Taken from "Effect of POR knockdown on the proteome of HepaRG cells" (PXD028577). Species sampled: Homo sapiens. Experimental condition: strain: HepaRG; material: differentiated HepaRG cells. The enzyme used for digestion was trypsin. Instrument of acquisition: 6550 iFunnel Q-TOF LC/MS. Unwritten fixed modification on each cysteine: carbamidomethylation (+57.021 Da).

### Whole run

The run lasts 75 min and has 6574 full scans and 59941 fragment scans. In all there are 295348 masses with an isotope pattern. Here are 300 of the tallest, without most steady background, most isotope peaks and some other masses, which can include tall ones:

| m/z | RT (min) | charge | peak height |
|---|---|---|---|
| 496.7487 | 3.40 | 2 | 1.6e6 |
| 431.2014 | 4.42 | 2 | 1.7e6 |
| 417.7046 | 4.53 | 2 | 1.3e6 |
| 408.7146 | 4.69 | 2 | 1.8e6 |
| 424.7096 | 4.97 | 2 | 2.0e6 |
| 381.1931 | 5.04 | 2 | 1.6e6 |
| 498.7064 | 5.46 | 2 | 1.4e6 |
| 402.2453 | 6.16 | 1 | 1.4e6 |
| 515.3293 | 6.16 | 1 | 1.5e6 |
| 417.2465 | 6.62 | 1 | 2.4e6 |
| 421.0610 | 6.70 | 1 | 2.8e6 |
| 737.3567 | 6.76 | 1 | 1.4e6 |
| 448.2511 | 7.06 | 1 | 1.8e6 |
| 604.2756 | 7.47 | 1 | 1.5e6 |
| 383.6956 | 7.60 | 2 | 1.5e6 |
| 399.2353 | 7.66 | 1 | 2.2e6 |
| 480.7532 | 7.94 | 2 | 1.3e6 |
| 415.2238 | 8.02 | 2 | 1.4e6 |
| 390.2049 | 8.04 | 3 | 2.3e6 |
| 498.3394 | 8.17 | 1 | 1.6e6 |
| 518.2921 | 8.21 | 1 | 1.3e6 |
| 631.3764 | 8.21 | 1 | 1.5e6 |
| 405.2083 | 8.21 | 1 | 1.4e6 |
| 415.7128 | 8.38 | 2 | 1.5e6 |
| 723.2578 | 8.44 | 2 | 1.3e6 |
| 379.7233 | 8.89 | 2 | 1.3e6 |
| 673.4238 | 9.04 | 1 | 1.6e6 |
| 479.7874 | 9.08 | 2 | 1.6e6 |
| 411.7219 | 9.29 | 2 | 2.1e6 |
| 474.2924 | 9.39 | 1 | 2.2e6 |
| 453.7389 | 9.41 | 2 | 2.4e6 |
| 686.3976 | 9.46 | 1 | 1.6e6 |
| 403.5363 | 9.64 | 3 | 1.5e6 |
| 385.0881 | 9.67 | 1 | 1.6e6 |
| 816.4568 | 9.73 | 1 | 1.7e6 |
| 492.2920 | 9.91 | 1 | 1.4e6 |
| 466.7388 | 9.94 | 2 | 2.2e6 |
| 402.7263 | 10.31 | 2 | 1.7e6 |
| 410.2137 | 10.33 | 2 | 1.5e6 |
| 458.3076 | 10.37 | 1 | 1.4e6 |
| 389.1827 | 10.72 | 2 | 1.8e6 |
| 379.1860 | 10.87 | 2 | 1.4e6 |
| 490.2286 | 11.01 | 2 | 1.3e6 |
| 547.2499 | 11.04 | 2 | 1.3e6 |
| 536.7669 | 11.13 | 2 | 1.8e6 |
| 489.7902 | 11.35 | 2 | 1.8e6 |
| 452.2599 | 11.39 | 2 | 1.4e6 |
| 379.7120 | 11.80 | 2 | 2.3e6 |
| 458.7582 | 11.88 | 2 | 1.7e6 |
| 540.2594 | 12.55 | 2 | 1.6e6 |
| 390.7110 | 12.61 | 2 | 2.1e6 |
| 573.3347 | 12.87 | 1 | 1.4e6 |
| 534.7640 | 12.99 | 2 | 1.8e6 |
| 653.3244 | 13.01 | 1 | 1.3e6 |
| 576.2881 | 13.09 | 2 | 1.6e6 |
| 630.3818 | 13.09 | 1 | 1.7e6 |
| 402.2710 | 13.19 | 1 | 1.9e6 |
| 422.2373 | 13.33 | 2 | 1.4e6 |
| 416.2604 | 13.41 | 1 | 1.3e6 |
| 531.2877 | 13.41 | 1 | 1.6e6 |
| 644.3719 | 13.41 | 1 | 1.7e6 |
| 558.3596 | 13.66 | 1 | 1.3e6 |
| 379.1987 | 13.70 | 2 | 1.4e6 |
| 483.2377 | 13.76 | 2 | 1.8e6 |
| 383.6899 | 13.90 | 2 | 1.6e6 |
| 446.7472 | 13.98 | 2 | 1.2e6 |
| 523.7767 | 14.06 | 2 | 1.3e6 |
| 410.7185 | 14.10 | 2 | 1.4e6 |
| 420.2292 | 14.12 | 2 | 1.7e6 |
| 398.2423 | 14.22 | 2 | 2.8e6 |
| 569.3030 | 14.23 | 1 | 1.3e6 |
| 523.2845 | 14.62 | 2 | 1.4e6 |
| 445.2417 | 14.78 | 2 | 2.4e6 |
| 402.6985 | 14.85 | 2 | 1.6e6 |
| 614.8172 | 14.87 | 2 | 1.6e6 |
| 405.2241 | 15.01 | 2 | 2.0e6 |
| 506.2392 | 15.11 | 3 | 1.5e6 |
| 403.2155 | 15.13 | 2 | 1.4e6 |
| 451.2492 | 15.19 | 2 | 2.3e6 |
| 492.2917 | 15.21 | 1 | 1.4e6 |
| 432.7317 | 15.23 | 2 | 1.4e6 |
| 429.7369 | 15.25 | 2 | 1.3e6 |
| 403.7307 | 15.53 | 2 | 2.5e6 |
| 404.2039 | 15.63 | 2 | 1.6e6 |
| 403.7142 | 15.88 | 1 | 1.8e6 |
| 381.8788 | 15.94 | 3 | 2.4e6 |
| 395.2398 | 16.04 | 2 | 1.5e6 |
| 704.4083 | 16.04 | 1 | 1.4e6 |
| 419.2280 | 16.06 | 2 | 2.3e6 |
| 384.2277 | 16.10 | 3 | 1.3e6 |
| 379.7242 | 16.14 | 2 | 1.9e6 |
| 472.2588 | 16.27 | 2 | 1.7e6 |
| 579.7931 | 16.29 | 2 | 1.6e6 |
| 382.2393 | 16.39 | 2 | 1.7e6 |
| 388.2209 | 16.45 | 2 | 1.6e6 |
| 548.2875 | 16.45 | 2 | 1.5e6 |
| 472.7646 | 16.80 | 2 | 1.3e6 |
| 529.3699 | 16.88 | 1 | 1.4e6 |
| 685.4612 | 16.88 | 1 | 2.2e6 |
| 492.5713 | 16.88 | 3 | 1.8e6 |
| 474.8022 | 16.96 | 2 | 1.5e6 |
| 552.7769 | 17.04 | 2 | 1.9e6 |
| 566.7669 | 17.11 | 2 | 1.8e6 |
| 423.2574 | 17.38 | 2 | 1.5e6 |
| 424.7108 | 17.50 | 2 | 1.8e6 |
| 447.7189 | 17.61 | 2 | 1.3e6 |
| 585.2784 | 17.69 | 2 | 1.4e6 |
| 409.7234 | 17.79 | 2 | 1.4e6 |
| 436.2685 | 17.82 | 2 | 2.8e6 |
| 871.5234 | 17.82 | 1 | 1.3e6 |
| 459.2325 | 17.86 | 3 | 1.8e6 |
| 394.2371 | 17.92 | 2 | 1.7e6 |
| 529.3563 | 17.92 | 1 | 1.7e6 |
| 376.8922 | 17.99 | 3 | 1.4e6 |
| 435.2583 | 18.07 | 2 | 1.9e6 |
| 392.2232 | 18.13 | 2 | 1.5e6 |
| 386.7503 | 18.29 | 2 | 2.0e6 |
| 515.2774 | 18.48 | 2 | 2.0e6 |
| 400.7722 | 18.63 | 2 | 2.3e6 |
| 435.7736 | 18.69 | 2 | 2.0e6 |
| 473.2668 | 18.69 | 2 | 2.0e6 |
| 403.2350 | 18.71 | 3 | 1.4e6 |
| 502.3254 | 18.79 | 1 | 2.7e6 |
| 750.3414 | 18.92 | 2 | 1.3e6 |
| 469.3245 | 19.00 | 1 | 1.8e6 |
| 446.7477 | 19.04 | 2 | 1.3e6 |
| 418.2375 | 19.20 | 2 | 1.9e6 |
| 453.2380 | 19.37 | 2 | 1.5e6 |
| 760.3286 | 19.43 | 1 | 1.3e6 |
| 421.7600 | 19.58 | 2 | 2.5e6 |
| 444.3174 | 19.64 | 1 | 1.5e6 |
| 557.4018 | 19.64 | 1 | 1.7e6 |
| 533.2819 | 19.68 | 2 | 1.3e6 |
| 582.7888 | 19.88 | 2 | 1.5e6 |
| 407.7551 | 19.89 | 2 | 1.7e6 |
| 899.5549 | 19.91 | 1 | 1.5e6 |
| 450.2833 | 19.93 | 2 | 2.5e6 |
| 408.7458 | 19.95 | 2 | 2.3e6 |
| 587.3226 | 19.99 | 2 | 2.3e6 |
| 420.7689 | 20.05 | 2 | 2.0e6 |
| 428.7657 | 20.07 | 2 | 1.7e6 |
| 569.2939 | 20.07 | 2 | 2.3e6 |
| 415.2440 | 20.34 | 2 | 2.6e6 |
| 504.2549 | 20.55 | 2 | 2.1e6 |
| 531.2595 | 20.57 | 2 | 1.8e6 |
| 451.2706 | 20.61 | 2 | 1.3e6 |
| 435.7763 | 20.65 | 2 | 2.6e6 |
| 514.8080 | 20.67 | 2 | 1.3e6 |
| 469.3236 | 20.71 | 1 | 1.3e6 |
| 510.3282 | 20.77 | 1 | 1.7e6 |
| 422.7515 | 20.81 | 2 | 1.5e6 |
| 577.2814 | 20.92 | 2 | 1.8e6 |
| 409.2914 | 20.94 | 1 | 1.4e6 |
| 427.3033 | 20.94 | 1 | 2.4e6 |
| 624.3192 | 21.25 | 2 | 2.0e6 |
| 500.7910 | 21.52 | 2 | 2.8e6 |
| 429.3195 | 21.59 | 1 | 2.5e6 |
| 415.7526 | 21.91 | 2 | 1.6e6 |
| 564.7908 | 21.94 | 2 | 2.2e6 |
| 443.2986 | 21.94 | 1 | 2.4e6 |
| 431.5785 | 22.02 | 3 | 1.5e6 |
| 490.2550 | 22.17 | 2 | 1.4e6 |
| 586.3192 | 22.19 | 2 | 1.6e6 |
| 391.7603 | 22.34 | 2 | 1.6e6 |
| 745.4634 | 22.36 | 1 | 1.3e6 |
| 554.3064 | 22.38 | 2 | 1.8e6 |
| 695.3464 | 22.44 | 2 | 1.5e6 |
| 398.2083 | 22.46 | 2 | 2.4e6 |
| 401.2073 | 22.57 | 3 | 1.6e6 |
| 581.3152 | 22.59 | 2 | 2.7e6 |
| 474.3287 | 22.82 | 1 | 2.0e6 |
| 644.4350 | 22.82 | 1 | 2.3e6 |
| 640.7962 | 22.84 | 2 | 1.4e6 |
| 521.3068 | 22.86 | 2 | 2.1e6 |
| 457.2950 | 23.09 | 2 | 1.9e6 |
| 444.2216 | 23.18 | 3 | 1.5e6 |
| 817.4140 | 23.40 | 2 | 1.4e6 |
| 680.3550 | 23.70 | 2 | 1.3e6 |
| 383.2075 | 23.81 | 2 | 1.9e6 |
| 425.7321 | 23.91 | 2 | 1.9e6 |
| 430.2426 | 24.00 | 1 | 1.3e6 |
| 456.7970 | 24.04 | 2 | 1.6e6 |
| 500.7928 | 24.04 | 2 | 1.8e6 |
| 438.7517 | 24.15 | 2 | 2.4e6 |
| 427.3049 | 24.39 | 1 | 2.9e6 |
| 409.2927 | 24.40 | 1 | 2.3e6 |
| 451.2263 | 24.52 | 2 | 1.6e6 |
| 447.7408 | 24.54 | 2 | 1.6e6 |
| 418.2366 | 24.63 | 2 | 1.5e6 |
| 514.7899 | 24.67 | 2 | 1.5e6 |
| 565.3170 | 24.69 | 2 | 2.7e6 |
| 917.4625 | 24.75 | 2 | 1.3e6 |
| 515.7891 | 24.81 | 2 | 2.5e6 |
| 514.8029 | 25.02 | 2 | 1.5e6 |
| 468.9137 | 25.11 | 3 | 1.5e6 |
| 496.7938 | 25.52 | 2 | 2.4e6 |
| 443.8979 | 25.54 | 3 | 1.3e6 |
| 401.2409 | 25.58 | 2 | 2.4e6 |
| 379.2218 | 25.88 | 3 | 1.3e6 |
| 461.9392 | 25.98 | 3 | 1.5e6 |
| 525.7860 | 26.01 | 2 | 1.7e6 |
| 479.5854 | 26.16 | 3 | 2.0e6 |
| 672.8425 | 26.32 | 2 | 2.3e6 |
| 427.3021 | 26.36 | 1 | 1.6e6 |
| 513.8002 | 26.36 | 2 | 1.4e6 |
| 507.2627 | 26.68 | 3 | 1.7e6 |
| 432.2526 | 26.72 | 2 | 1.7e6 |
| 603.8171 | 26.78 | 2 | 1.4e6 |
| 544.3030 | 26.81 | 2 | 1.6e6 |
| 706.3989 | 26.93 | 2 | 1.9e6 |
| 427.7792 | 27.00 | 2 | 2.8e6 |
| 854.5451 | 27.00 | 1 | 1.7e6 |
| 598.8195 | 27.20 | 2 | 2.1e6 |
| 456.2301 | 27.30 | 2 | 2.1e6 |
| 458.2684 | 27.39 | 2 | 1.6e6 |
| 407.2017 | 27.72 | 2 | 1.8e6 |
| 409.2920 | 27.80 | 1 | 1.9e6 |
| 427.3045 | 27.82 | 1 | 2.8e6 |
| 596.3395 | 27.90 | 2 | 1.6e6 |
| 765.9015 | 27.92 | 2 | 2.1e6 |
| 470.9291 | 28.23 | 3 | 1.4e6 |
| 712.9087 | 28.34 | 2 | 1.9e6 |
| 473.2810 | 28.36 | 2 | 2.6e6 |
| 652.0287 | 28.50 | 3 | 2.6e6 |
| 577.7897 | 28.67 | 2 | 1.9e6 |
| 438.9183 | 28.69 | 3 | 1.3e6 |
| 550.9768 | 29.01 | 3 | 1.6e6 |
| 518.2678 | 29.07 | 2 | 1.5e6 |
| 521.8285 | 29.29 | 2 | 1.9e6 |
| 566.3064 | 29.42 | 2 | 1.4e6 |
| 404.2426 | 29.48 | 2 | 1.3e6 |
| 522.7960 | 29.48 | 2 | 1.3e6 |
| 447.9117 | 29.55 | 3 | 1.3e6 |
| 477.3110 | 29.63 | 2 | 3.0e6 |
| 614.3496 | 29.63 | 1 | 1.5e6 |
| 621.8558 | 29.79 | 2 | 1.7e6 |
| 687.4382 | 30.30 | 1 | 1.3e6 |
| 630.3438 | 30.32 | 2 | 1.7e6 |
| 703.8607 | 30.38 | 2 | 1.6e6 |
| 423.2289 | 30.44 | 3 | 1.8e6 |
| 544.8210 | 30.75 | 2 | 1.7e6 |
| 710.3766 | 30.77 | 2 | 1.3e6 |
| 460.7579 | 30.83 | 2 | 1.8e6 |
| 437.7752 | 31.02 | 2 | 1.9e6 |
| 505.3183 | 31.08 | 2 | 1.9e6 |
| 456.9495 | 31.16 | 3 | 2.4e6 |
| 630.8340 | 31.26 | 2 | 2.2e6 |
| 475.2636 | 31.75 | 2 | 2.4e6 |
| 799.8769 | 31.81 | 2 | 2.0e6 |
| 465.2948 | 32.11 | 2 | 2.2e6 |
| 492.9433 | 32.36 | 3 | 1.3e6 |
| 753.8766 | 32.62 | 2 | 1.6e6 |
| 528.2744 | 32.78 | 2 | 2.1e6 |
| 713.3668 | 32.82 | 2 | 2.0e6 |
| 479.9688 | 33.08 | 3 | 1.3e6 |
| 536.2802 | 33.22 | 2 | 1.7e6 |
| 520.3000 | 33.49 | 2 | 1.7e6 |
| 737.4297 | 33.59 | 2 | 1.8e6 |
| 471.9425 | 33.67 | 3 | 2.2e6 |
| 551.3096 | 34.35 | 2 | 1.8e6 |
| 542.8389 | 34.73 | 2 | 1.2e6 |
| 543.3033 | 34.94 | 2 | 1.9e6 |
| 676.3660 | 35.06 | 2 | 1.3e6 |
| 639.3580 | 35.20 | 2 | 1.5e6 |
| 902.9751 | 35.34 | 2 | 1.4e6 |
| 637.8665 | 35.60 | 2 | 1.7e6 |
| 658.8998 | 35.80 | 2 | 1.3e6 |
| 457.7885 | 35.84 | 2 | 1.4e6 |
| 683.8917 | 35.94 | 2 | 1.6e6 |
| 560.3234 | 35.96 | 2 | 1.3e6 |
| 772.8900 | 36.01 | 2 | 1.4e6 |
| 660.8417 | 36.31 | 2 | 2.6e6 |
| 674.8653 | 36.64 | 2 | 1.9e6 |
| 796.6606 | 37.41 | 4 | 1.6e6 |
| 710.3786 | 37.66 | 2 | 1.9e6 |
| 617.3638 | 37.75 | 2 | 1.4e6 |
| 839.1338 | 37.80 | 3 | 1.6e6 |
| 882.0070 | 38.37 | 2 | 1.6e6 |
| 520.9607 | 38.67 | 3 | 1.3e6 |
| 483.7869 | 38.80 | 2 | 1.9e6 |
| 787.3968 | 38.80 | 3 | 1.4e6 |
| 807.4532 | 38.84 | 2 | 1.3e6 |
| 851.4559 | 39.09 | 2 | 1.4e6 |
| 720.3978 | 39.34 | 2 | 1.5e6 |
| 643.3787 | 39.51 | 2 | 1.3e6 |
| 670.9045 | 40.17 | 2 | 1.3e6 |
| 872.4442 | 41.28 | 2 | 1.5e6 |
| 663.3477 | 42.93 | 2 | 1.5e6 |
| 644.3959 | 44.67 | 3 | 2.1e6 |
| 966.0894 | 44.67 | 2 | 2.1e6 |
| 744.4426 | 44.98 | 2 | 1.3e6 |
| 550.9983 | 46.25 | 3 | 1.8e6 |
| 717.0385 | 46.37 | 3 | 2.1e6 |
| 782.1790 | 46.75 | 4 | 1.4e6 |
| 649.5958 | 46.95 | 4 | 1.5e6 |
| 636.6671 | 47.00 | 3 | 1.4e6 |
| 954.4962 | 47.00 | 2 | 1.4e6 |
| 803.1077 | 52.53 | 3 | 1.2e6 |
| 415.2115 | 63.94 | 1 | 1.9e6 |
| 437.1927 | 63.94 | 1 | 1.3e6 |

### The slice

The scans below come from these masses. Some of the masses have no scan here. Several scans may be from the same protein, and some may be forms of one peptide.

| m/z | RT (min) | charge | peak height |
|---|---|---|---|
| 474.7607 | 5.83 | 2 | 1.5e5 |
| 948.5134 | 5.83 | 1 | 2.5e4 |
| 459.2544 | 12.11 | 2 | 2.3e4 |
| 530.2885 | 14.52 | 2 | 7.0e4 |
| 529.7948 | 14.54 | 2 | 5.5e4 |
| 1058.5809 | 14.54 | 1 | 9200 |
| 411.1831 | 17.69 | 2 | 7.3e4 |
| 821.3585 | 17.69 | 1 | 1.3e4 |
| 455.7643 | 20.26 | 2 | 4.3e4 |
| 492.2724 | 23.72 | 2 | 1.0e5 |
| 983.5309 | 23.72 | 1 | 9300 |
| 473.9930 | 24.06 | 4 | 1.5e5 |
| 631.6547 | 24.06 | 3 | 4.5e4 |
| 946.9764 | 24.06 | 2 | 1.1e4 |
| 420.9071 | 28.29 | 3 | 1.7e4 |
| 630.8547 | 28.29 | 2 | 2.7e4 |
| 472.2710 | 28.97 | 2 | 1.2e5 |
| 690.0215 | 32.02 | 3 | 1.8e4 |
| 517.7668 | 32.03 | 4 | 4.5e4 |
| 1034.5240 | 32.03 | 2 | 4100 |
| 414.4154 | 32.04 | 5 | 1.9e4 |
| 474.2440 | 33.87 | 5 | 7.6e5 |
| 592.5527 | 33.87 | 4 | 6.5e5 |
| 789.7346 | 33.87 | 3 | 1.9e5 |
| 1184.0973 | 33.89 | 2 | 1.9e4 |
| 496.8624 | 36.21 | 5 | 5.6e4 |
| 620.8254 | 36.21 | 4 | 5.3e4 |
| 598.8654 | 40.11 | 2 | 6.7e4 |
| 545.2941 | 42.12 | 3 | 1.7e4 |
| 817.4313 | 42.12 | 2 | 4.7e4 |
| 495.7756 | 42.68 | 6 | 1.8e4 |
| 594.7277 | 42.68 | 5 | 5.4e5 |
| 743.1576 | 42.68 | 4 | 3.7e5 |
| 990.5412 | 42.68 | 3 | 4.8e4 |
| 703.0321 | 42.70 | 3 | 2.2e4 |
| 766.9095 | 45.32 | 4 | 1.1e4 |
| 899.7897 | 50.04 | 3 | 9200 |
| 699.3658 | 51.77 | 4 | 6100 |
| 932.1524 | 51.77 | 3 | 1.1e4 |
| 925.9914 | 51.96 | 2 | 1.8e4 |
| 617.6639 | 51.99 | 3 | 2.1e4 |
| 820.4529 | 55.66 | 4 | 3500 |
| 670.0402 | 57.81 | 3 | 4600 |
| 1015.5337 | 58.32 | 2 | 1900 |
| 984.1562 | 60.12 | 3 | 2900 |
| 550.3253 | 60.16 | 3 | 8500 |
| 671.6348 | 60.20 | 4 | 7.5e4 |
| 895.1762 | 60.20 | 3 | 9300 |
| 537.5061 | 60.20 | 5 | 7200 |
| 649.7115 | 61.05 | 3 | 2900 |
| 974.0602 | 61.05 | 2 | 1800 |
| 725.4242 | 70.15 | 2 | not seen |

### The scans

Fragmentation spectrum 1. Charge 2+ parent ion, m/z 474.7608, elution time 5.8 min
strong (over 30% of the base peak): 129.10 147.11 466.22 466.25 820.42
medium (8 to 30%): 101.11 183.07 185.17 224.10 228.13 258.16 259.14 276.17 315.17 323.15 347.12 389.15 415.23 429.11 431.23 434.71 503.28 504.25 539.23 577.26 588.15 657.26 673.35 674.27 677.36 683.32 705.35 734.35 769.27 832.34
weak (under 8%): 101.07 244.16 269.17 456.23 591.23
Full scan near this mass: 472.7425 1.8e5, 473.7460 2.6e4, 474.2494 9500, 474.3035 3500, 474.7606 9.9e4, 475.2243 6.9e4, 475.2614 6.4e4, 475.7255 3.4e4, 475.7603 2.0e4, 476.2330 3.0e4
Peptide call: KFAETQPK (95%)
Protein: Elongation factor 1-gamma (EEF1G, P26641)
What each peak is:
129.10	y1-H2O
820.42	y7
147.11	y1
466.25	precursor-NH3 2+
673.35	y6
259.14	b2-NH3
276.17	b2
228.13	y4-H2O 2+
258.16	b2-H2O
101.11	a1
705.35	b6
677.36	a6
101.07	immonium Q
244.16	y2

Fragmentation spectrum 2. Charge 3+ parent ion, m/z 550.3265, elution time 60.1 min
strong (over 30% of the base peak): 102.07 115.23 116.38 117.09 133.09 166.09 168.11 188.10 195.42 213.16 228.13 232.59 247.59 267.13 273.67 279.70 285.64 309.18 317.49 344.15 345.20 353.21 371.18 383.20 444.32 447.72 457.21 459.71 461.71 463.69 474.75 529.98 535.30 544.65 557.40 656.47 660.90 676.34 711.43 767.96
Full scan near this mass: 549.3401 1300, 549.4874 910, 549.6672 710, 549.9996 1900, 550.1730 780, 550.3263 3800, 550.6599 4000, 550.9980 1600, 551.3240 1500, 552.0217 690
Peptide call: [Carbamyl]-ALTGHLEEVVLALLK (80%)
Protein: Annexin A1 (ANXA1, P04083), if the peptide is right
What each peak is:
557.40	y5
656.47	y6
544.65	precursor-NH3 3+
228.13	b2
767.96	y14 2+
383.20	b7 2+
711.43	y13 2+
444.32	y4
447.72	b8 2+
660.90	y12 2+

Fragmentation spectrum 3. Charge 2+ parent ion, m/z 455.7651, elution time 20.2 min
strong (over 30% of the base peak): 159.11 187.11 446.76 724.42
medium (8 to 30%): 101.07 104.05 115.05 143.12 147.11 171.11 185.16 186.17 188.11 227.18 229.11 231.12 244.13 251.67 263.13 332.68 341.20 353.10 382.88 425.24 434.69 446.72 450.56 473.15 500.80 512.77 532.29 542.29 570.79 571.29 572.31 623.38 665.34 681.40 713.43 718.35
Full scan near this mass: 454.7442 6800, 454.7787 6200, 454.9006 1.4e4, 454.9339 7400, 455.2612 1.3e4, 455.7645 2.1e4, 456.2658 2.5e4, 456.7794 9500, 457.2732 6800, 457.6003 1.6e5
Peptide call: SVTLYTVK (98%)
Protein: Neurolysin, mitochondrial (NLN, Q9BYT8)
What each peak is:
724.42	y6
159.11	a2
187.11	b2
446.76	precursor-H2O 2+
188.11	b2 isotope
623.38	y5
147.11	y1
665.34	b6

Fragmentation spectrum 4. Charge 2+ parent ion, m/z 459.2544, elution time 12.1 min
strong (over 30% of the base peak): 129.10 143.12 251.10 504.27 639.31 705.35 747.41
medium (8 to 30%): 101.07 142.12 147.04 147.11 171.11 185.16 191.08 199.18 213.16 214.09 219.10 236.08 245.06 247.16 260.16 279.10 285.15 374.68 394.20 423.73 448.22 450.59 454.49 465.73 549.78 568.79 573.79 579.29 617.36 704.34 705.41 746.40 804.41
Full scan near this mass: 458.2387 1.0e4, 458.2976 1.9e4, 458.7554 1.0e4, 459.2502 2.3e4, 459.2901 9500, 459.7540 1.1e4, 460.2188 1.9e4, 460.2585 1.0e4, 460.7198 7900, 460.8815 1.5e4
Peptide call: IVLENSSR (55%)
Protein: Engulfment and cell motility protein 1 (ELMO1, Q92556) (or a close relative), if the peptide is right
What each peak is:
705.35	y6
804.41	y7
213.16	b2
185.16	a2
394.20	y7-NH3 2+

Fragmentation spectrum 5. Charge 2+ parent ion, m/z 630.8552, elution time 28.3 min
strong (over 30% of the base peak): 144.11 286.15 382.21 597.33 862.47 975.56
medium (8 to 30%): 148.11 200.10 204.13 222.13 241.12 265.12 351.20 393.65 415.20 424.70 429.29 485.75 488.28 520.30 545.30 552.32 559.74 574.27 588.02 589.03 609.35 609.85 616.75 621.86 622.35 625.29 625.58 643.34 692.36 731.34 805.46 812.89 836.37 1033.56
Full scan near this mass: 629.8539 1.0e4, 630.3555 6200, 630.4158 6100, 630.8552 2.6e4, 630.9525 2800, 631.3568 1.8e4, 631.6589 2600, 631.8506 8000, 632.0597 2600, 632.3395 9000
Peptide call: GGK[Carbamyl]IGLFGGAGVGK (85%)
Protein: ATP synthase F(1) complex subunit beta, mitochondrial (ATP5F1B, P06576)
What each peak is:
286.15	b3
975.56	y11
862.47	y10
382.21	b4-NH3
204.13	y2
488.28	y6
552.32	b6-NH3
621.86	precursor-H2O 2+
545.30	y7
805.46	y9
692.36	y8

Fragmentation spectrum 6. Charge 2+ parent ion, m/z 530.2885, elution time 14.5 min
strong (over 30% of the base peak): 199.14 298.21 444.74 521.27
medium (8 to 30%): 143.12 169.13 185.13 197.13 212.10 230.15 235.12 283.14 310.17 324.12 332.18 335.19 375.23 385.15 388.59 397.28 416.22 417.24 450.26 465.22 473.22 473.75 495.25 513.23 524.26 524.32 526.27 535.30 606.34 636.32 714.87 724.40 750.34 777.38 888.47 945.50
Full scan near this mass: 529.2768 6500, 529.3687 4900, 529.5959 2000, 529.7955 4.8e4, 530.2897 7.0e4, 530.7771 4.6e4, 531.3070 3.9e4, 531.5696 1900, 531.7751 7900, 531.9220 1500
Peptide call: LGGPQASLSTK isolated at M+1 (65%)
Protein: Peroxisomal 2,4-dienoyl-CoA reductase [(3E)-enoyl-CoA-producing] (DECR2, Q9NUI1), if the peptide is right
What each peak is:
444.74	y9 2+
143.12	a2
416.22	y8 2+
606.34	y6
283.14	GPQ internal
888.47	y9
335.19	y3
945.50	y10
212.10	GGP internal
724.40	b8
535.30	y5
230.15	y2-H2O

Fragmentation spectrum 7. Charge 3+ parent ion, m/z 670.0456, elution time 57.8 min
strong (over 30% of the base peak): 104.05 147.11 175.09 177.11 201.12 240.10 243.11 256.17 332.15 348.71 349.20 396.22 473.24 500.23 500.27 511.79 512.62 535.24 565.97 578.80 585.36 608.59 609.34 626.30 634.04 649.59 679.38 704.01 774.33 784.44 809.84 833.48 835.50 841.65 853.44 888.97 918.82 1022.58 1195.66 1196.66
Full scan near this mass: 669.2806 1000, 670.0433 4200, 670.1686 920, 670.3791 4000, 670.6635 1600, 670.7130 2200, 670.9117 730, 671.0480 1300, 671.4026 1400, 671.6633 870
Peptide call: VTLADITVVCTLLWLYK (90%)
Protein: Elongation factor 1-gamma (EEF1G, P26641)
What each peak is:
201.12	b2
500.27	b5
609.34	y4
147.11	y1
1196.66	y9 isotope
835.50	y6
1195.66	y9

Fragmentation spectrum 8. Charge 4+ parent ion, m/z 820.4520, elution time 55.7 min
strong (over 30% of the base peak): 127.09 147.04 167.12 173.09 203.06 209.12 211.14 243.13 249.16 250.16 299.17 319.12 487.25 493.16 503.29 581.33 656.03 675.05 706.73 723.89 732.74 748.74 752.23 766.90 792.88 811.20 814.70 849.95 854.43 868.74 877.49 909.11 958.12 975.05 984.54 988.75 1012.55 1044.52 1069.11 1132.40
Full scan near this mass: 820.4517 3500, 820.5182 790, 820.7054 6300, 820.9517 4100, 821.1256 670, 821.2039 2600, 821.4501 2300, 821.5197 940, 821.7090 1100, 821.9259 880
Peptide call: YLSLDGNPLAVIGPGAFAGLGGLTHLSLASLQR (60%)
Protein: Tsukushi (TSKU, Q8WUA8), if the peptide is right
What each peak is:
503.29	y4
656.03	y20 3+
877.49	y27 3+
975.05	y20-NH3 2+
1044.52	b10
249.16	a2
675.05	y21 3+
299.17	AGLG internal

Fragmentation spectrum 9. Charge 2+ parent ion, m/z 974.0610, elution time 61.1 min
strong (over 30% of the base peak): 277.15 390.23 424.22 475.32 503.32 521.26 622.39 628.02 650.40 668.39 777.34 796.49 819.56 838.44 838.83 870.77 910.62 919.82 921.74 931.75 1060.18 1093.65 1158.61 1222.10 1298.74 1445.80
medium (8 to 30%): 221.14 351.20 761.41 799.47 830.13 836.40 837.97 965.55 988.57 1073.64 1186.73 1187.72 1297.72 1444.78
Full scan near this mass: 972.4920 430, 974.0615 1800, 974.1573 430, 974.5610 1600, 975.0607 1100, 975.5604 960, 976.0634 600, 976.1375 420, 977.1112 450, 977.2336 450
Peptide call: YLLLFPNVLLMLSASPR (90%)
Protein: Isoform 1 of Rho guanine nucleotide exchange factor 7 (ARHGEF7, Q14155-1) (or a close relative)
What each peak is:
277.15	b2
390.23	b3
503.32	b4
622.39	a5
650.40	b5
965.55	precursor-NH3 2+
1187.72	b10 isotope
1073.64	b9
761.41	y7
1186.73	b10
1444.78	y13
1297.72	y12

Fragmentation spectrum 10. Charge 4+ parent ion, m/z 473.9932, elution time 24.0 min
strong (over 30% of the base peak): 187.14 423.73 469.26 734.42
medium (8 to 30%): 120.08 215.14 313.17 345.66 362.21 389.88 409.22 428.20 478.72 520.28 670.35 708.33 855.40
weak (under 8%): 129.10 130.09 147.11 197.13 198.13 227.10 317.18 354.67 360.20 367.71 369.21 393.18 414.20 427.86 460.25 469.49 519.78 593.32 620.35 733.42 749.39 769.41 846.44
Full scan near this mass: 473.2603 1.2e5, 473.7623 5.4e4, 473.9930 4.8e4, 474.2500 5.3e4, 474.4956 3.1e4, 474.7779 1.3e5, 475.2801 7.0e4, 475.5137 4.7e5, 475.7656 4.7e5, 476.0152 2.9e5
Peptide call: ASHLPSDFTPAVHASLDK (90%)
Protein: Hemoglobin subunit alpha (HBA, P01966, Bos taurus) (or a close relative), a common contaminant
What each peak is:
469.26	y9 2+
478.72	b9 2+
409.22	b4
313.17	y9 3+
120.08	immonium F
428.20	b8 2+
345.66	b7-H2O 2+
855.40	b8
708.33	b7
670.35	y6
354.67	b7 2+
519.78	y10 2+
147.11	y1
460.25	y9-H2O 2+
469.49	precursor-H2O 4+
129.10	y1-H2O
769.41	y7
593.32	y11 2+
369.21	TPAV internal

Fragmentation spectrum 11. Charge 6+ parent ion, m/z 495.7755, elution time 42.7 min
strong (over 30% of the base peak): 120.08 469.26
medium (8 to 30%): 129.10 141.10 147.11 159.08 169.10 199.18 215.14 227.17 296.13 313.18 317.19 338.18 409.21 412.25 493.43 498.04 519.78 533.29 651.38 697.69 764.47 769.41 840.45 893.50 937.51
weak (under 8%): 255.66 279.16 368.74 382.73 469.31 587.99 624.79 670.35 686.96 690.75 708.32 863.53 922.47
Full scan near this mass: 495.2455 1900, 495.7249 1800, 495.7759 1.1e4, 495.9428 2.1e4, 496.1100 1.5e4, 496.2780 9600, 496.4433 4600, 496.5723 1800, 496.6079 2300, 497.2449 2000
Relative to scan 10, the neutral mass is about 1076.67 Da heavier. Shared peaks include scan 10's y1, y6, y7, y9 2+, y9 3+ and y10 2+.
Peptide call: LLSHSLLVTLASHLPSDFTPAVHASLDK (90%)
Protein: Hemoglobin subunit alpha (HBA, P01966, Bos taurus) (or a close relative), a common contaminant
What each peak is:
469.26	y9 2+
120.08	immonium F
147.11	y1
199.18	a2
169.10	PA internal
227.17	b2
519.78	y10 2+
313.18	y9 3+
409.21	LASH internal
215.14	TL internal
338.18	LSH internal
651.38	b6
159.08	AS internal
840.45	y8
129.10	y1-H2O
141.10	PA-CO internal
937.51	y9
533.29	y5
764.47	b7
317.19	b6-H2O 2+
296.13	ASH internal
769.41	y7
863.53	b8
382.73	b7 2+
670.35	y6

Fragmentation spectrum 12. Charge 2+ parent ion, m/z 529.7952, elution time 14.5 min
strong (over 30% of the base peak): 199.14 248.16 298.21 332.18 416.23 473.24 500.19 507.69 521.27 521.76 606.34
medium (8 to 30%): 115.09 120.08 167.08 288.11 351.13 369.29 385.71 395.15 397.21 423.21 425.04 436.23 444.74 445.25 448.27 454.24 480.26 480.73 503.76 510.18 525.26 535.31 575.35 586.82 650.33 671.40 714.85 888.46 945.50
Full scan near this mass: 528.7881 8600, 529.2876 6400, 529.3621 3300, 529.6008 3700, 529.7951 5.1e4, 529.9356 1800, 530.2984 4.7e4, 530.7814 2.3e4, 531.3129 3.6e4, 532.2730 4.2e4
Peptide call: LGGPQASLSTK (99%)
Protein: Peroxisomal 2,4-dienoyl-CoA reductase [(3E)-enoyl-CoA-producing] (DECR2, Q9NUI1)
What each peak is:
416.23	y8 2+
248.16	y2
606.34	y6
535.31	y5
945.50	y10
444.74	y9 2+

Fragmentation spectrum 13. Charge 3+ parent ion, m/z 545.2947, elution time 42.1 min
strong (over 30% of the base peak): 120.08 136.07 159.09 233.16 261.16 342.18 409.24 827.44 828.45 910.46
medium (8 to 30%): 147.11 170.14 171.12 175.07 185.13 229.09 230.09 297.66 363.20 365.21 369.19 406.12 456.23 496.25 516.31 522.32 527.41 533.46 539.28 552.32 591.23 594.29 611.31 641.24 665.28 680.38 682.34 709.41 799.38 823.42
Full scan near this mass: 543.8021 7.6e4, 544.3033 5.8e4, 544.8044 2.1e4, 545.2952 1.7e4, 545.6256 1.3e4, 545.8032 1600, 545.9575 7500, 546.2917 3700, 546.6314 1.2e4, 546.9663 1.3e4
Peptide call: NNLPTAISDWLYVK (90%)
Protein: Flavin-containing monooxygenase 3 (FMO3, P31513)
What each peak is:
910.46	y7
136.07	immonium Y
159.09	immonium W
342.18	b3
409.24	y3
539.28	precursor-H2O 3+
611.31	b6
594.29	b6-NH3
522.32	y4
229.09	b2
823.42	y6
147.11	y1

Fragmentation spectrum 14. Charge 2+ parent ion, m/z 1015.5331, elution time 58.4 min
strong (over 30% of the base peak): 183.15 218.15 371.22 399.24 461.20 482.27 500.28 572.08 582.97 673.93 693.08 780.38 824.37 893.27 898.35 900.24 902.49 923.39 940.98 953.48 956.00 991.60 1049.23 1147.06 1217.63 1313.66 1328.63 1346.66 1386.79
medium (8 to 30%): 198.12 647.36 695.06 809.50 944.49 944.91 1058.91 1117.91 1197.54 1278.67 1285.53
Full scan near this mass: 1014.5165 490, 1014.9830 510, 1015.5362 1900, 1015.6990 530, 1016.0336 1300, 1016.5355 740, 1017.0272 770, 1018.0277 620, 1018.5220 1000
Peptide call: NIK[Carbamyl]TIAECLADELINAAK (35%)
Protein: Small ribosomal subunit protein uS7 (RPS5, P46782), if the peptide is right
What each peak is:
1346.66	y12
500.28	b4
399.24	b3
482.27	b4-H2O
218.15	y2
1328.63	y12-H2O
1217.63	y11
944.49	y9

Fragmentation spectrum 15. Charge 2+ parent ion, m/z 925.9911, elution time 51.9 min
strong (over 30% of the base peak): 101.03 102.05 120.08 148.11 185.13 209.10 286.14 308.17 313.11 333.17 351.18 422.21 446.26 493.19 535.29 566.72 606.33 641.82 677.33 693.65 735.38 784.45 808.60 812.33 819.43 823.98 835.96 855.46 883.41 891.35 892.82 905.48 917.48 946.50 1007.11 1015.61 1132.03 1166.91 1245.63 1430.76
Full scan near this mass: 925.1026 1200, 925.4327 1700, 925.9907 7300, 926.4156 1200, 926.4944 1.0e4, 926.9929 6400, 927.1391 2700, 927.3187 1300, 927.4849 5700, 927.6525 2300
Peptide call: [Carbamyl]-VAHALAEGLGVIACIGEK (85%)
Protein: Triosephosphate isomerase (TPI1, P60174)
What each peak is:
735.38	b7
351.18	b3
677.33	y6
422.21	b4
535.29	b5
917.48	precursor-NH3 2+
819.43	y16 2+
333.17	y3
606.33	b6
1245.63	y12
446.26	y4
102.05	immonium E
905.48	b9
946.50	y9

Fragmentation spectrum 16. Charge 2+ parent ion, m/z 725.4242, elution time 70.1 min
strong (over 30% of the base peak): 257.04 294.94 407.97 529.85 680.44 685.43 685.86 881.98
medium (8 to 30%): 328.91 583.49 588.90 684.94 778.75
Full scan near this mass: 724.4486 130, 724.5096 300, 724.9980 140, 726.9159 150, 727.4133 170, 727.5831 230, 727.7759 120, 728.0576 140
Peptide call: GKPPNISAVDVKPK (40%)
Protein: Sal-like protein 4 (SALL4, Q9UJQ4), if the peptide is right
What each peak is:
685.43	y6

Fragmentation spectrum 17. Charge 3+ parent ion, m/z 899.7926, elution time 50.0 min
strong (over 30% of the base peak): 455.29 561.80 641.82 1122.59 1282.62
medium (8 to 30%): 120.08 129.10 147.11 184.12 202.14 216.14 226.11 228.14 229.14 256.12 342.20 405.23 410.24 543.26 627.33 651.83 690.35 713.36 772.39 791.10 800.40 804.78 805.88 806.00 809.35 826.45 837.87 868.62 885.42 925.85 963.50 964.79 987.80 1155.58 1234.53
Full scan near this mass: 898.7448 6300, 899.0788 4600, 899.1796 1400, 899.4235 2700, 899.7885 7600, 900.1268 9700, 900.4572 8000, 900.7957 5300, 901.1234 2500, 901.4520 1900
Peptide call: IDILINCAAGNFLCPAGALSFNAFK (90%)
Protein: Peroxisomal 2,4-dienoyl-CoA reductase [(3E)-enoyl-CoA-producing] (DECR2, Q9NUI1)
What each peak is:
1122.59	y11
561.80	y11 2+
455.29	b4
1282.62	y12
641.82	y12 2+
228.14	IN internal
410.24	PAGAL internal
120.08	immonium F
826.45	y7
342.20	b3
147.11	y1
129.10	y1-H2O
1155.58	b11
713.36	y6

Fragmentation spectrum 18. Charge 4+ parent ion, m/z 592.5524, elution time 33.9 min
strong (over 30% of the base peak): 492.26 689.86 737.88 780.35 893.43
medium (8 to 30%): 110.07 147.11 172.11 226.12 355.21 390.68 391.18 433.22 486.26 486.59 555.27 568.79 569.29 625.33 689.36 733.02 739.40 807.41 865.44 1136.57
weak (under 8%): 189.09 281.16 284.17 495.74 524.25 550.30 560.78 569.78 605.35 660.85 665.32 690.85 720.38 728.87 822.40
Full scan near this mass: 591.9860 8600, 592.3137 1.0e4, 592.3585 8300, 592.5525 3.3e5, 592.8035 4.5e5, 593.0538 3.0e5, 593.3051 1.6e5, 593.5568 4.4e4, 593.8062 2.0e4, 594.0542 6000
Peptide call: AVEHLDDLPGALSELSDLHAHK (99%)
Protein: Hemoglobin subunit alpha (HBA, P01966, Bos taurus) (or a close relative), a common contaminant
What each peak is:
492.26	y4
780.35	b7
737.88	y14 2+
893.43	b8
689.86	y13 2+ isotope
569.29	y10 2+ isotope
689.36	y13 2+
568.79	y10 2+
807.41	y7
625.33	y11 2+
865.44	a8
355.21	y3
147.11	y1
110.07	immonium H
555.27	PGALSE internal
390.68	b7 2+
733.02	y20 3+
226.12	PGA internal
1136.57	y10
660.85	y12 2+
728.87	y14-H2O 2+
605.35	y5
720.38	y6
495.74	b9 2+
524.25	b10 2+
284.17	y2
550.30	b5
665.32	b6

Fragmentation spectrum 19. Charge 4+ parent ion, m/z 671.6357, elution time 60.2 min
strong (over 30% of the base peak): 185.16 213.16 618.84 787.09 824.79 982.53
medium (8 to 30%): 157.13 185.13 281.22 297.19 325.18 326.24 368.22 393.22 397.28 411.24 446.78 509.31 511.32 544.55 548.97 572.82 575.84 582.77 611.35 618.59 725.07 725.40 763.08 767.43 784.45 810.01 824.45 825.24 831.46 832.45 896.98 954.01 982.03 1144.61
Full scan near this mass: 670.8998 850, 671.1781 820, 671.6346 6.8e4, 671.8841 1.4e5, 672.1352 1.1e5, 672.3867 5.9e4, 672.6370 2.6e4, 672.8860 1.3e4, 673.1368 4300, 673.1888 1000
Peptide call: LVLAGGPLGLMQAVLDHTIPYLHVR (90%)
Protein: Isovaleryl-CoA dehydrogenase, mitochondrial (IVD, P26440)
What each peak is:
185.16	a2
213.16	b2
982.53	y17 2+ isotope
511.32	b6
831.46	y14 2+
763.08	y21 3+
784.45	y6
397.28	b4
326.24	b3
325.18	GGPL internal
896.98	y15 2+
982.03	y17 2+
725.07	y19 3+
618.59	y23 4+
157.13	LA-CO internal
824.45	y23 3+
185.13	LA internal
767.43	y13 2+
411.24	y3

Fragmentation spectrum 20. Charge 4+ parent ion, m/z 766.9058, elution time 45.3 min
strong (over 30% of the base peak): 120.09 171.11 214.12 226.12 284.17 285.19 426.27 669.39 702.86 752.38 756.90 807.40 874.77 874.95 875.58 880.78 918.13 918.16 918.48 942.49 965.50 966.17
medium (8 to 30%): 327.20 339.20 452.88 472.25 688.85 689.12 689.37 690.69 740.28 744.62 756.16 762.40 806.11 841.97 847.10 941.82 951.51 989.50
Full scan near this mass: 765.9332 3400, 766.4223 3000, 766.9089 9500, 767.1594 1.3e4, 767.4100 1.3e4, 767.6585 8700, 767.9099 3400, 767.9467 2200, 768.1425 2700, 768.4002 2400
Peptide call: VAAALTK[Carbamyl]AVEHLDDLPGALSELSDLHAHK (35%)
Protein: Hemoglobin subunit alpha (HBA, P01966, Bos taurus) (or a close relative), a common contaminant, if the peptide is right
What each peak is:
171.11	b2
965.50	y27 3+
226.12	PGA internal
426.27	b5
214.12	AAA internal
807.40	y7
918.16	y25 3+
284.17	y2
762.40	precursor-H2O 4+
339.20	LPGA internal
941.82	y26 3+

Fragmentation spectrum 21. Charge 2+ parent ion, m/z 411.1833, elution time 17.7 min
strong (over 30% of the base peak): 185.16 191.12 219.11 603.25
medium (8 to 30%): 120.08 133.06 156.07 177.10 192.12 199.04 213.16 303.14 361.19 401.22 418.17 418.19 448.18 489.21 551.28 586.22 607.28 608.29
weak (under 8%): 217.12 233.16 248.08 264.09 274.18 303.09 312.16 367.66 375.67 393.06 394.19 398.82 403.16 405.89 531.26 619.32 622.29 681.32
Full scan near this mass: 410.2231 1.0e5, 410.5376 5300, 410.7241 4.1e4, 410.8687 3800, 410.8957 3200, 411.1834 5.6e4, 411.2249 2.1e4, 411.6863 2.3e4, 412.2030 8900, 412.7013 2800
Peptide call: AFNADFH (99%)
Protein: Isovaleryl-CoA dehydrogenase, mitochondrial (IVD, P26440)
What each peak is:
603.25	y5
191.12	a2
219.11	b2
120.08	immonium F
156.07	y1
489.21	y4
303.14	y2
418.17	y3
586.22	y5-NH3
448.18	FNAD internal
375.67	y6 2+

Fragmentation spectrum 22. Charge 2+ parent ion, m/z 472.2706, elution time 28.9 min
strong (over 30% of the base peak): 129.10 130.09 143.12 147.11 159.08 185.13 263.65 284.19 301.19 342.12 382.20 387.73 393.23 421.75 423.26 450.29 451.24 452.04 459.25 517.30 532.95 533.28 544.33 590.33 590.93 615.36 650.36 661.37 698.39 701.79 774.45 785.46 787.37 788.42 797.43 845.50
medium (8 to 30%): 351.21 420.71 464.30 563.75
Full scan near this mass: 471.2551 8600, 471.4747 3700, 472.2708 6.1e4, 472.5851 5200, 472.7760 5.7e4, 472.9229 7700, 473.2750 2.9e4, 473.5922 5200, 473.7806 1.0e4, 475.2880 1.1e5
Peptide call: NTLRGPGTK (55%)
Protein: HHIP-like protein 2 (HHIPL2, Q6UWX4), if the peptide is right
What each peak is:
147.11	y1
615.36	y6
301.19	a3
459.25	y5
797.43	b8
130.09	y1-NH3

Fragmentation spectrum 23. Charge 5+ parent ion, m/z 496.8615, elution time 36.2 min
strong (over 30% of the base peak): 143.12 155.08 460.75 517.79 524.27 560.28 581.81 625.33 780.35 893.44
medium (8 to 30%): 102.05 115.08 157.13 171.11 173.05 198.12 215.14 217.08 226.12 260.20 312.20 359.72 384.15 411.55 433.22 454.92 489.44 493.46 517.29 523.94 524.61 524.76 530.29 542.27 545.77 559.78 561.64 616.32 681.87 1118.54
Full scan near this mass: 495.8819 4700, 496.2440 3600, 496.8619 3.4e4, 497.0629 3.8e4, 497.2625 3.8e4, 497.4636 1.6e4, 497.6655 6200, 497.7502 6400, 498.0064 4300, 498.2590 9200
Against scan 18, this peptide measures about 113.09 Da heavier. Shared peaks include scan 18's b7 and b8. Moved by the same mass, divided by the ion's charge: scan 18's y1 to 260.20 (y2 here), y10 2+ to 625.33 (y11 2+ here), y11 2+ to 681.87 (y12 2+ here).
Peptide call: AVEHLDDLPGALSELSDLHAHKL (90%)
Protein: Hemoglobin subunit alpha (HBA, P01966, Bos taurus) (or a close relative), a common contaminant
What each peak is:
625.33	y11 2+
143.12	a2
893.44	b8
155.08	PG internal
581.81	y10 2+
560.28	b11 2+ isotope
460.75	y8 2+
780.35	b7
517.79	y9 2+ isotope
559.78	b11 2+
517.29	y9 2+
454.92	y12 3+
226.12	PGA internal
260.20	y2
217.08	SE internal
616.32	b12 2+
681.87	y12 2+
171.11	b2
359.72	y6 2+
1118.54	b11
493.46	precursor-NH3 5+

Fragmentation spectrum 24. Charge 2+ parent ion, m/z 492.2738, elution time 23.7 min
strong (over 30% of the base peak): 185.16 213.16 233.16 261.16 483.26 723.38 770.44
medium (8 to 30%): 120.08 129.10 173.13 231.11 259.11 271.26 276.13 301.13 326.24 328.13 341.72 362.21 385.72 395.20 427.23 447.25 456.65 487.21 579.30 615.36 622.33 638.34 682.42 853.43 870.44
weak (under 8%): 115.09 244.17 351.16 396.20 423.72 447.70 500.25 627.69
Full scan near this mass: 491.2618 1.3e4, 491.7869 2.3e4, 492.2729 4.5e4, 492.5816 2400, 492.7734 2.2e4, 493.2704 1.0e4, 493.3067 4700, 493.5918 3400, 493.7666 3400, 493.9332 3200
Peptide call: IFTNLYGR (90%)
Protein: NADH dehydrogenase [ubiquinone] flavoprotein 1, mitochondrial (NDUFV1, P49821)
What each peak is:
723.38	y6
483.26	precursor-H2O 2+
261.16	b2
233.16	a2
120.08	immonium F
870.44	y7
395.20	y3
622.33	y5
362.21	b3
853.43	y7-NH3

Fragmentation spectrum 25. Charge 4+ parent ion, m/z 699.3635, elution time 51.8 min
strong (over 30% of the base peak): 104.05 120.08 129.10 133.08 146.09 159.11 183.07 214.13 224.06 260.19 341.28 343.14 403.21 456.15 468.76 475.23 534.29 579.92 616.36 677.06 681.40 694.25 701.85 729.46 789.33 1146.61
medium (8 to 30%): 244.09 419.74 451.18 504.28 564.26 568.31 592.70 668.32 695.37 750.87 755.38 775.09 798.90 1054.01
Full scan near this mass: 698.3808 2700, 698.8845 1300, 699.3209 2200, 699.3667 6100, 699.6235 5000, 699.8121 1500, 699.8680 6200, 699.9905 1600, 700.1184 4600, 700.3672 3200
Peptide call: RGPTGVIATTMTDSFLTGQMLLQDLK (90%)
Protein: NADPH:adrenodoxin oxidoreductase, mitochondrial (FDXR, P22570)
What each peak is:
104.05	immonium M
468.76	b10-H2O 2+
681.40	b7
1146.61	y10
616.36	y5
260.19	y2
214.13	b2
534.29	b11-H2O 2+
729.46	y6
129.10	y1-H2O
120.08	immonium F
451.18	TDSF internal
568.31	b6
695.37	y12-NH3 2+

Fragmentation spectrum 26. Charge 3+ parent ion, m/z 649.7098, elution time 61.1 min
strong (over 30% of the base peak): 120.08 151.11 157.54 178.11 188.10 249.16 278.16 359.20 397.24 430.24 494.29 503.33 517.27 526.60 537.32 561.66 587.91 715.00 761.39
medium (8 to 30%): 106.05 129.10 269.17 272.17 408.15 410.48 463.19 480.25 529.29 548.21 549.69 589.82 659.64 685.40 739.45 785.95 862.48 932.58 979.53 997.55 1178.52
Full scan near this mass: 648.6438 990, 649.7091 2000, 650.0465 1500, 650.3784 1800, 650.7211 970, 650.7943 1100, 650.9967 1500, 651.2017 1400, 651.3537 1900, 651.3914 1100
Peptide call: YLLLFPNVLLMLSASPR (90%)
Protein: Isoform 1 of Rho guanine nucleotide exchange factor 7 (ARHGEF7, Q14155-1) (or a close relative)
What each peak is:
517.27	y5
120.08	immonium F
249.16	a2
503.33	b4
494.29	y9 2+
430.24	y4
359.20	y3
761.39	y7
272.17	y2

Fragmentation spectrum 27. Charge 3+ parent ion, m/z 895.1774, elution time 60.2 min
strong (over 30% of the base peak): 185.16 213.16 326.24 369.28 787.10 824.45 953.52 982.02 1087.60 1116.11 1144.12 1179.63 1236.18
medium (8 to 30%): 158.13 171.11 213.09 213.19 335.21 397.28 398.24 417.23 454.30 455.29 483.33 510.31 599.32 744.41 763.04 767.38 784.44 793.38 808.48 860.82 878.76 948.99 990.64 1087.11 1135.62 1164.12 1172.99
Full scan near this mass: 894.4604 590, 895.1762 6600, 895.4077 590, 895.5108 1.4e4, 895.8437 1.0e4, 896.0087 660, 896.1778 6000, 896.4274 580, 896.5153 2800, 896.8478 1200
Same neutral mass as scan 19, at another charge and at about the same time. Recurring here: that scan's b2, b3, b4, y6, y17 2+ and y23 3+.
Peptide call: LVLAGGPLGLMQAVLDHTIPYLHVR (90%)
Protein: Isovaleryl-CoA dehydrogenase, mitochondrial (IVD, P26440)
What each peak is:
1144.12	y21 2+
213.16	b2
185.16	a2
326.24	b3
1179.63	y22 2+
824.45	y23 3+
982.02	y17 2+
953.52	y16 2+
369.28	a4
1236.18	y23 2+
397.28	b4
1087.11	y19 2+
784.44	y6
1135.62	y9
454.30	b5

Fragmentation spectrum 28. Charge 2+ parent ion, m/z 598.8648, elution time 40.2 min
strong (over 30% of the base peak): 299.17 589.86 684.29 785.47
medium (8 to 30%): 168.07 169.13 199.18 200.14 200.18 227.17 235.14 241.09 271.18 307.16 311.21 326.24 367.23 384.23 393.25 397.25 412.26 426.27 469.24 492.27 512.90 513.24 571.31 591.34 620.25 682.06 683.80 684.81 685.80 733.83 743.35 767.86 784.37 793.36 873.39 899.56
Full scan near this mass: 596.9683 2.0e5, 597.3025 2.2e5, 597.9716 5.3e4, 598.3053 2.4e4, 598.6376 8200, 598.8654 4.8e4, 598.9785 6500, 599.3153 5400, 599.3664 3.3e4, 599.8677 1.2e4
Peptide call: unassigned

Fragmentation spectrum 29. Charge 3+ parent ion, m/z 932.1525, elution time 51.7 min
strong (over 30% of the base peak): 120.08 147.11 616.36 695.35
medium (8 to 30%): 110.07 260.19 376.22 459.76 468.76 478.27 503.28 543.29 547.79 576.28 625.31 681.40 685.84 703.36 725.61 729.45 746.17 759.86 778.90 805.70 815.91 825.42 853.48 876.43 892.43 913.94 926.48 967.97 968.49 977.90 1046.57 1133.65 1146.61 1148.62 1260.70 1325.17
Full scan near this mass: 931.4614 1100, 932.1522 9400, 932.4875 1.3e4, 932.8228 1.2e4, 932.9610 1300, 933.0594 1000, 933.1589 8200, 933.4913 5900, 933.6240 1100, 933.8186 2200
Same neutral mass as scan 25, in a different charge state and at about the same time. The peaks in common include scan 25's b7, y2, y5, y6 and y10.
Peptide call: RGPTGVIATTMTDSFLTGQMLLQDLK (90%)
Protein: NADPH:adrenodoxin oxidoreductase, mitochondrial (FDXR, P22570)
What each peak is:
120.08	immonium F
147.11	y1
616.36	y5
853.48	b9
260.19	y2
729.45	y6
685.84	b14-H2O 2+
926.48	precursor-NH3 3+
815.91	b16-H2O 2+
967.97	b19 2+
1146.61	y10
543.29	b11 2+
503.28	y4
759.86	b15-NH3 2+
468.76	b10-H2O 2+
681.40	b7

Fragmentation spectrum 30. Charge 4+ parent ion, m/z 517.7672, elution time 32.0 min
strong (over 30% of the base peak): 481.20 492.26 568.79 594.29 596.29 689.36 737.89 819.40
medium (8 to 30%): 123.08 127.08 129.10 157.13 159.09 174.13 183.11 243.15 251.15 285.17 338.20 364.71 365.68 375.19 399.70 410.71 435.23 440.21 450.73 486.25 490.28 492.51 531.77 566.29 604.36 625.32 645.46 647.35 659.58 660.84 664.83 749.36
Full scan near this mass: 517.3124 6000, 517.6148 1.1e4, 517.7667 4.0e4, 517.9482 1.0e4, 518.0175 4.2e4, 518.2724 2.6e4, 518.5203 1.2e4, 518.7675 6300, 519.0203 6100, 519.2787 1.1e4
Against scan 18, this peptide measures about 299.14 Da lighter. Recurring here: scan 18's y10 2+, y11 2+, y12 2+, y13 2+ and y14 2+. Moved by the same mass: scan 18's b5 to 251.15 (b2 here), b7 to 481.20 (b4 here), b8 to 594.29 (b5 here).
Peptide call: HLDDLPGALSELSDLHAHK (90%)
Protein: Hemoglobin subunit alpha (HBA, P01966, Bos taurus) (or a close relative), a common contaminant
What each peak is:
594.29	b5
492.26	y14 3+
568.79	y10 2+
689.36	y13 2+
481.20	b4
737.89	y14 2+
819.40	b8
566.29	a5
625.32	y11 2+
251.15	b2
660.84	y12 2+
365.68	b7-H2O 2+

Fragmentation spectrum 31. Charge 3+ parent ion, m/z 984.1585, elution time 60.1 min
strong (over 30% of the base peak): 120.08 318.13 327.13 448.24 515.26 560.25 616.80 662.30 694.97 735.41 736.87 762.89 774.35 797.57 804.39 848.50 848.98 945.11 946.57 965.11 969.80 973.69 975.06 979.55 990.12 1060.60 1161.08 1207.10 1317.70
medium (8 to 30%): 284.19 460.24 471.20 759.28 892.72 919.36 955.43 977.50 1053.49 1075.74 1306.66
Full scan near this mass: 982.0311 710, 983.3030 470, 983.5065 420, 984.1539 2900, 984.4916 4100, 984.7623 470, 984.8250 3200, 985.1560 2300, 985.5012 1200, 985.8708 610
Peptide call: TQGQPFDPTFLIGCAPCNVIADILFR (60%)
Protein: Cytochrome P450 2E1 (CYP2E1, P05181), if the peptide is right
What each peak is:
1317.70	y11
120.08	immonium F
946.57	y8
1060.60	y9
774.35	b7
955.43	b9-NH3

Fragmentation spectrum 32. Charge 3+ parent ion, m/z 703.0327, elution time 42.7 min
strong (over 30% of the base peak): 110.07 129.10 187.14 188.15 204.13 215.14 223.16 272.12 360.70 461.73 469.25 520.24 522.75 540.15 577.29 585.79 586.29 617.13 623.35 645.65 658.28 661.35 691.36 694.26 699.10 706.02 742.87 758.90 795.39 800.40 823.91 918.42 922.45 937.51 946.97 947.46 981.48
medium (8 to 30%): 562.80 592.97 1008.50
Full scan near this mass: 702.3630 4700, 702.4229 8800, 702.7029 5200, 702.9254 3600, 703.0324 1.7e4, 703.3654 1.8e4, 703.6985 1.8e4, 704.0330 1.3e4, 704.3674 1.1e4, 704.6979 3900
Relative to scan 10, the neutral mass is about 214.13 Da heavier. Recurring here: scan 10's y9 2+. Shifted by that mass, divided by the ion's charge: scan 10's b4 to 623.35 (b6 here), b7 to 922.45 (b9 here), b7 2+ to 461.73 (b9 2+ here), b9 2+ to 585.79 (b11 2+ here).
Peptide call: TLASHLPSDFTPAVHASLDK (75%)
Protein: Hemoglobin subunit alpha (HBA, P01966, Bos taurus) (or a close relative), a common contaminant, if the peptide is right
What each peak is:
461.73	b9 2+
937.51	y9
469.25	y9 2+
215.14	b2
110.07	immonium H
129.10	y1-H2O
187.14	a2
742.87	y14 2+
585.79	b11 2+
360.70	b7 2+
946.97	y18 2+
922.45	b9
623.35	b6

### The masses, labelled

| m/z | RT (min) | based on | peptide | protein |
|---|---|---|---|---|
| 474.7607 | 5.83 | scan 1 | KFAETQPK | EEF1G |
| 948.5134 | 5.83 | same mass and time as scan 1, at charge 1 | KFAETQPK | EEF1G |
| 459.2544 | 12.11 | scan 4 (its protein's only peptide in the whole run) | IVLENSSR (uncertain) | ELMO1 (or a close relative), if the peptide is right (rests on one peptide) |
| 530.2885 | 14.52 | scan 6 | LGGPQASLSTK isolated at M+1 (uncertain) | DECR2, if the peptide is right |
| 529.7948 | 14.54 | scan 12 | LGGPQASLSTK | DECR2 |
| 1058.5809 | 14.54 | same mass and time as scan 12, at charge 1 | LGGPQASLSTK | DECR2 |
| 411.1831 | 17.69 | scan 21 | AFNADFH | IVD |
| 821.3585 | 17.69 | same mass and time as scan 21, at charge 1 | AFNADFH | IVD |
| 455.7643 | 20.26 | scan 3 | SVTLYTVK | NLN |
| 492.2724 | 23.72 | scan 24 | IFTNLYGR | NDUFV1 |
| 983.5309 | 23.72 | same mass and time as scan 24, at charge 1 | IFTNLYGR | NDUFV1 |
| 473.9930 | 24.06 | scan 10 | ASHLPSDFTPAVHASLDK | HBA of Bos taurus (or a close relative), a contaminant |
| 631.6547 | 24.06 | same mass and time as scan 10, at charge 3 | ASHLPSDFTPAVHASLDK | HBA of Bos taurus (or a close relative), a contaminant |
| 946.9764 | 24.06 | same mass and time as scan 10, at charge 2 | ASHLPSDFTPAVHASLDK | HBA of Bos taurus (or a close relative), a contaminant |
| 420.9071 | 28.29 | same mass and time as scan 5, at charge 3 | GGK[Carbamyl]IGLFGGAGVGK | ATP5F1B |
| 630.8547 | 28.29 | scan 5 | GGK[Carbamyl]IGLFGGAGVGK | ATP5F1B |
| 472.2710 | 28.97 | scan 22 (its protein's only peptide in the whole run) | NTLRGPGTK (uncertain) | HHIPL2, if the peptide is right (rests on one peptide) |
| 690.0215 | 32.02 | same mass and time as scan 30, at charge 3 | HLDDLPGALSELSDLHAHK | HBA of Bos taurus (or a close relative), a contaminant |
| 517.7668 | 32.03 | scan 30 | HLDDLPGALSELSDLHAHK | HBA of Bos taurus (or a close relative), a contaminant |
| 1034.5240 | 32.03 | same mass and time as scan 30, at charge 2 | HLDDLPGALSELSDLHAHK | HBA of Bos taurus (or a close relative), a contaminant |
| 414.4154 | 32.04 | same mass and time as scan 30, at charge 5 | HLDDLPGALSELSDLHAHK | HBA of Bos taurus (or a close relative), a contaminant |
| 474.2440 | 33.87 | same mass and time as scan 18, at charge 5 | AVEHLDDLPGALSELSDLHAHK | HBA of Bos taurus (or a close relative), a contaminant |
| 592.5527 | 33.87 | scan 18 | AVEHLDDLPGALSELSDLHAHK | HBA of Bos taurus (or a close relative), a contaminant |
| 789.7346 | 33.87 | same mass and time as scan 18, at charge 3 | AVEHLDDLPGALSELSDLHAHK | HBA of Bos taurus (or a close relative), a contaminant |
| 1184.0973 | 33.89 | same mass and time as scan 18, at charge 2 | AVEHLDDLPGALSELSDLHAHK | HBA of Bos taurus (or a close relative), a contaminant |
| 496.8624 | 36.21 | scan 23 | AVEHLDDLPGALSELSDLHAHKL | HBA of Bos taurus (or a close relative), a contaminant |
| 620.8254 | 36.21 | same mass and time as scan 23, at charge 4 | AVEHLDDLPGALSELSDLHAHKL | HBA of Bos taurus (or a close relative), a contaminant |
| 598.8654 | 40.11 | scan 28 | not assigned | - |
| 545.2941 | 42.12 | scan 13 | NNLPTAISDWLYVK | FMO3 |
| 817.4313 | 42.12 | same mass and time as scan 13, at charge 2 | NNLPTAISDWLYVK | FMO3 |
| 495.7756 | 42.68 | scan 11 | LLSHSLLVTLASHLPSDFTPAVHASLDK | HBA of Bos taurus (or a close relative), a contaminant |
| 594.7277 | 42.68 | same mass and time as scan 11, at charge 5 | LLSHSLLVTLASHLPSDFTPAVHASLDK | HBA of Bos taurus (or a close relative), a contaminant |
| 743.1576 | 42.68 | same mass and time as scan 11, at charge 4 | LLSHSLLVTLASHLPSDFTPAVHASLDK | HBA of Bos taurus (or a close relative), a contaminant |
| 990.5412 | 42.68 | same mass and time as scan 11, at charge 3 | LLSHSLLVTLASHLPSDFTPAVHASLDK | HBA of Bos taurus (or a close relative), a contaminant |
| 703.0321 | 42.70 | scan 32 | TLASHLPSDFTPAVHASLDK (uncertain) | HBA of Bos taurus (or a close relative), a contaminant, if the peptide is right |
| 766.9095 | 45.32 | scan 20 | VAAALTK[Carbamyl]AVEHLDDLPGALSELSDLHAHK (only a guess) | HBA of Bos taurus (or a close relative), a contaminant, if the peptide is right |
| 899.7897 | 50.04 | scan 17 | IDILINCAAGNFLCPAGALSFNAFK | DECR2 |
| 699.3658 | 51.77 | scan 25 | RGPTGVIATTMTDSFLTGQMLLQDLK | FDXR |
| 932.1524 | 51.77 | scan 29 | RGPTGVIATTMTDSFLTGQMLLQDLK | FDXR |
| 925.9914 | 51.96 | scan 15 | [Carbamyl]-VAHALAEGLGVIACIGEK | TPI1 |
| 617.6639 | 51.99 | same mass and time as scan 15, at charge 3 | [Carbamyl]-VAHALAEGLGVIACIGEK | TPI1 |
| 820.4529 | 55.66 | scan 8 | YLSLDGNPLAVIGPGAFAGLGGLTHLSLASLQR (uncertain) | TSKU, if the peptide is right |
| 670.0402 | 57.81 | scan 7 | VTLADITVVCTLLWLYK | EEF1G |
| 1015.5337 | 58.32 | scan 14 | NIK[Carbamyl]TIAECLADELINAAK (only a guess) | RPS5, if the peptide is right |
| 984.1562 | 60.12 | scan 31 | TQGQPFDPTFLIGCAPCNVIADILFR (uncertain) | CYP2E1, if the peptide is right |
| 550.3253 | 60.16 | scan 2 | [Carbamyl]-ALTGHLEEVVLALLK (uncertain) | ANXA1, if the peptide is right |
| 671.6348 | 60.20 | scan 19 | LVLAGGPLGLMQAVLDHTIPYLHVR | IVD |
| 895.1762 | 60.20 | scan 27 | LVLAGGPLGLMQAVLDHTIPYLHVR | IVD |
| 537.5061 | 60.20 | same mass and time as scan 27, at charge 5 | LVLAGGPLGLMQAVLDHTIPYLHVR | IVD |
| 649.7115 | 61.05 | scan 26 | YLLLFPNVLLMLSASPR | ARHGEF7 (or a close relative) |
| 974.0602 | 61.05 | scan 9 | YLLLFPNVLLMLSASPR | ARHGEF7 (or a close relative) |
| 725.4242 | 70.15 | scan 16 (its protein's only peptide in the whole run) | GKPPNISAVDVKPK (only a guess) | SALL4, if the peptide is right (rests on one peptide) |

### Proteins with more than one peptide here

- Scans 1 and 7: 2 peptides of Elongation factor 1-gamma (EEF1G, P26641). These scans cover residues 157-173 and 220-227 of its 437 residues.
- Scans 10, 11, 18, 23 and 30: 5 peptides of Hemoglobin subunit alpha (HBA, P01966, Bos taurus), a common contaminant. These scans cover residues 70-92 and 101-128 of its 142 residues. Scans 20 and 32 may belong here too.
- Scans 12 and 17: 2 peptides of Peroxisomal 2,4-dienoyl-CoA reductase [(3E)-enoyl-CoA-producing] (DECR2, Q9NUI1). These scans cover residues 107-131 and 220-230 of its 292 residues. Scan 6 may belong here too.
- Scans 19, 21 and 27: 2 peptides of Isovaleryl-CoA dehydrogenase, mitochondrial (IVD, P26440). These scans cover residues 288-312 and 420-426 of its 426 residues.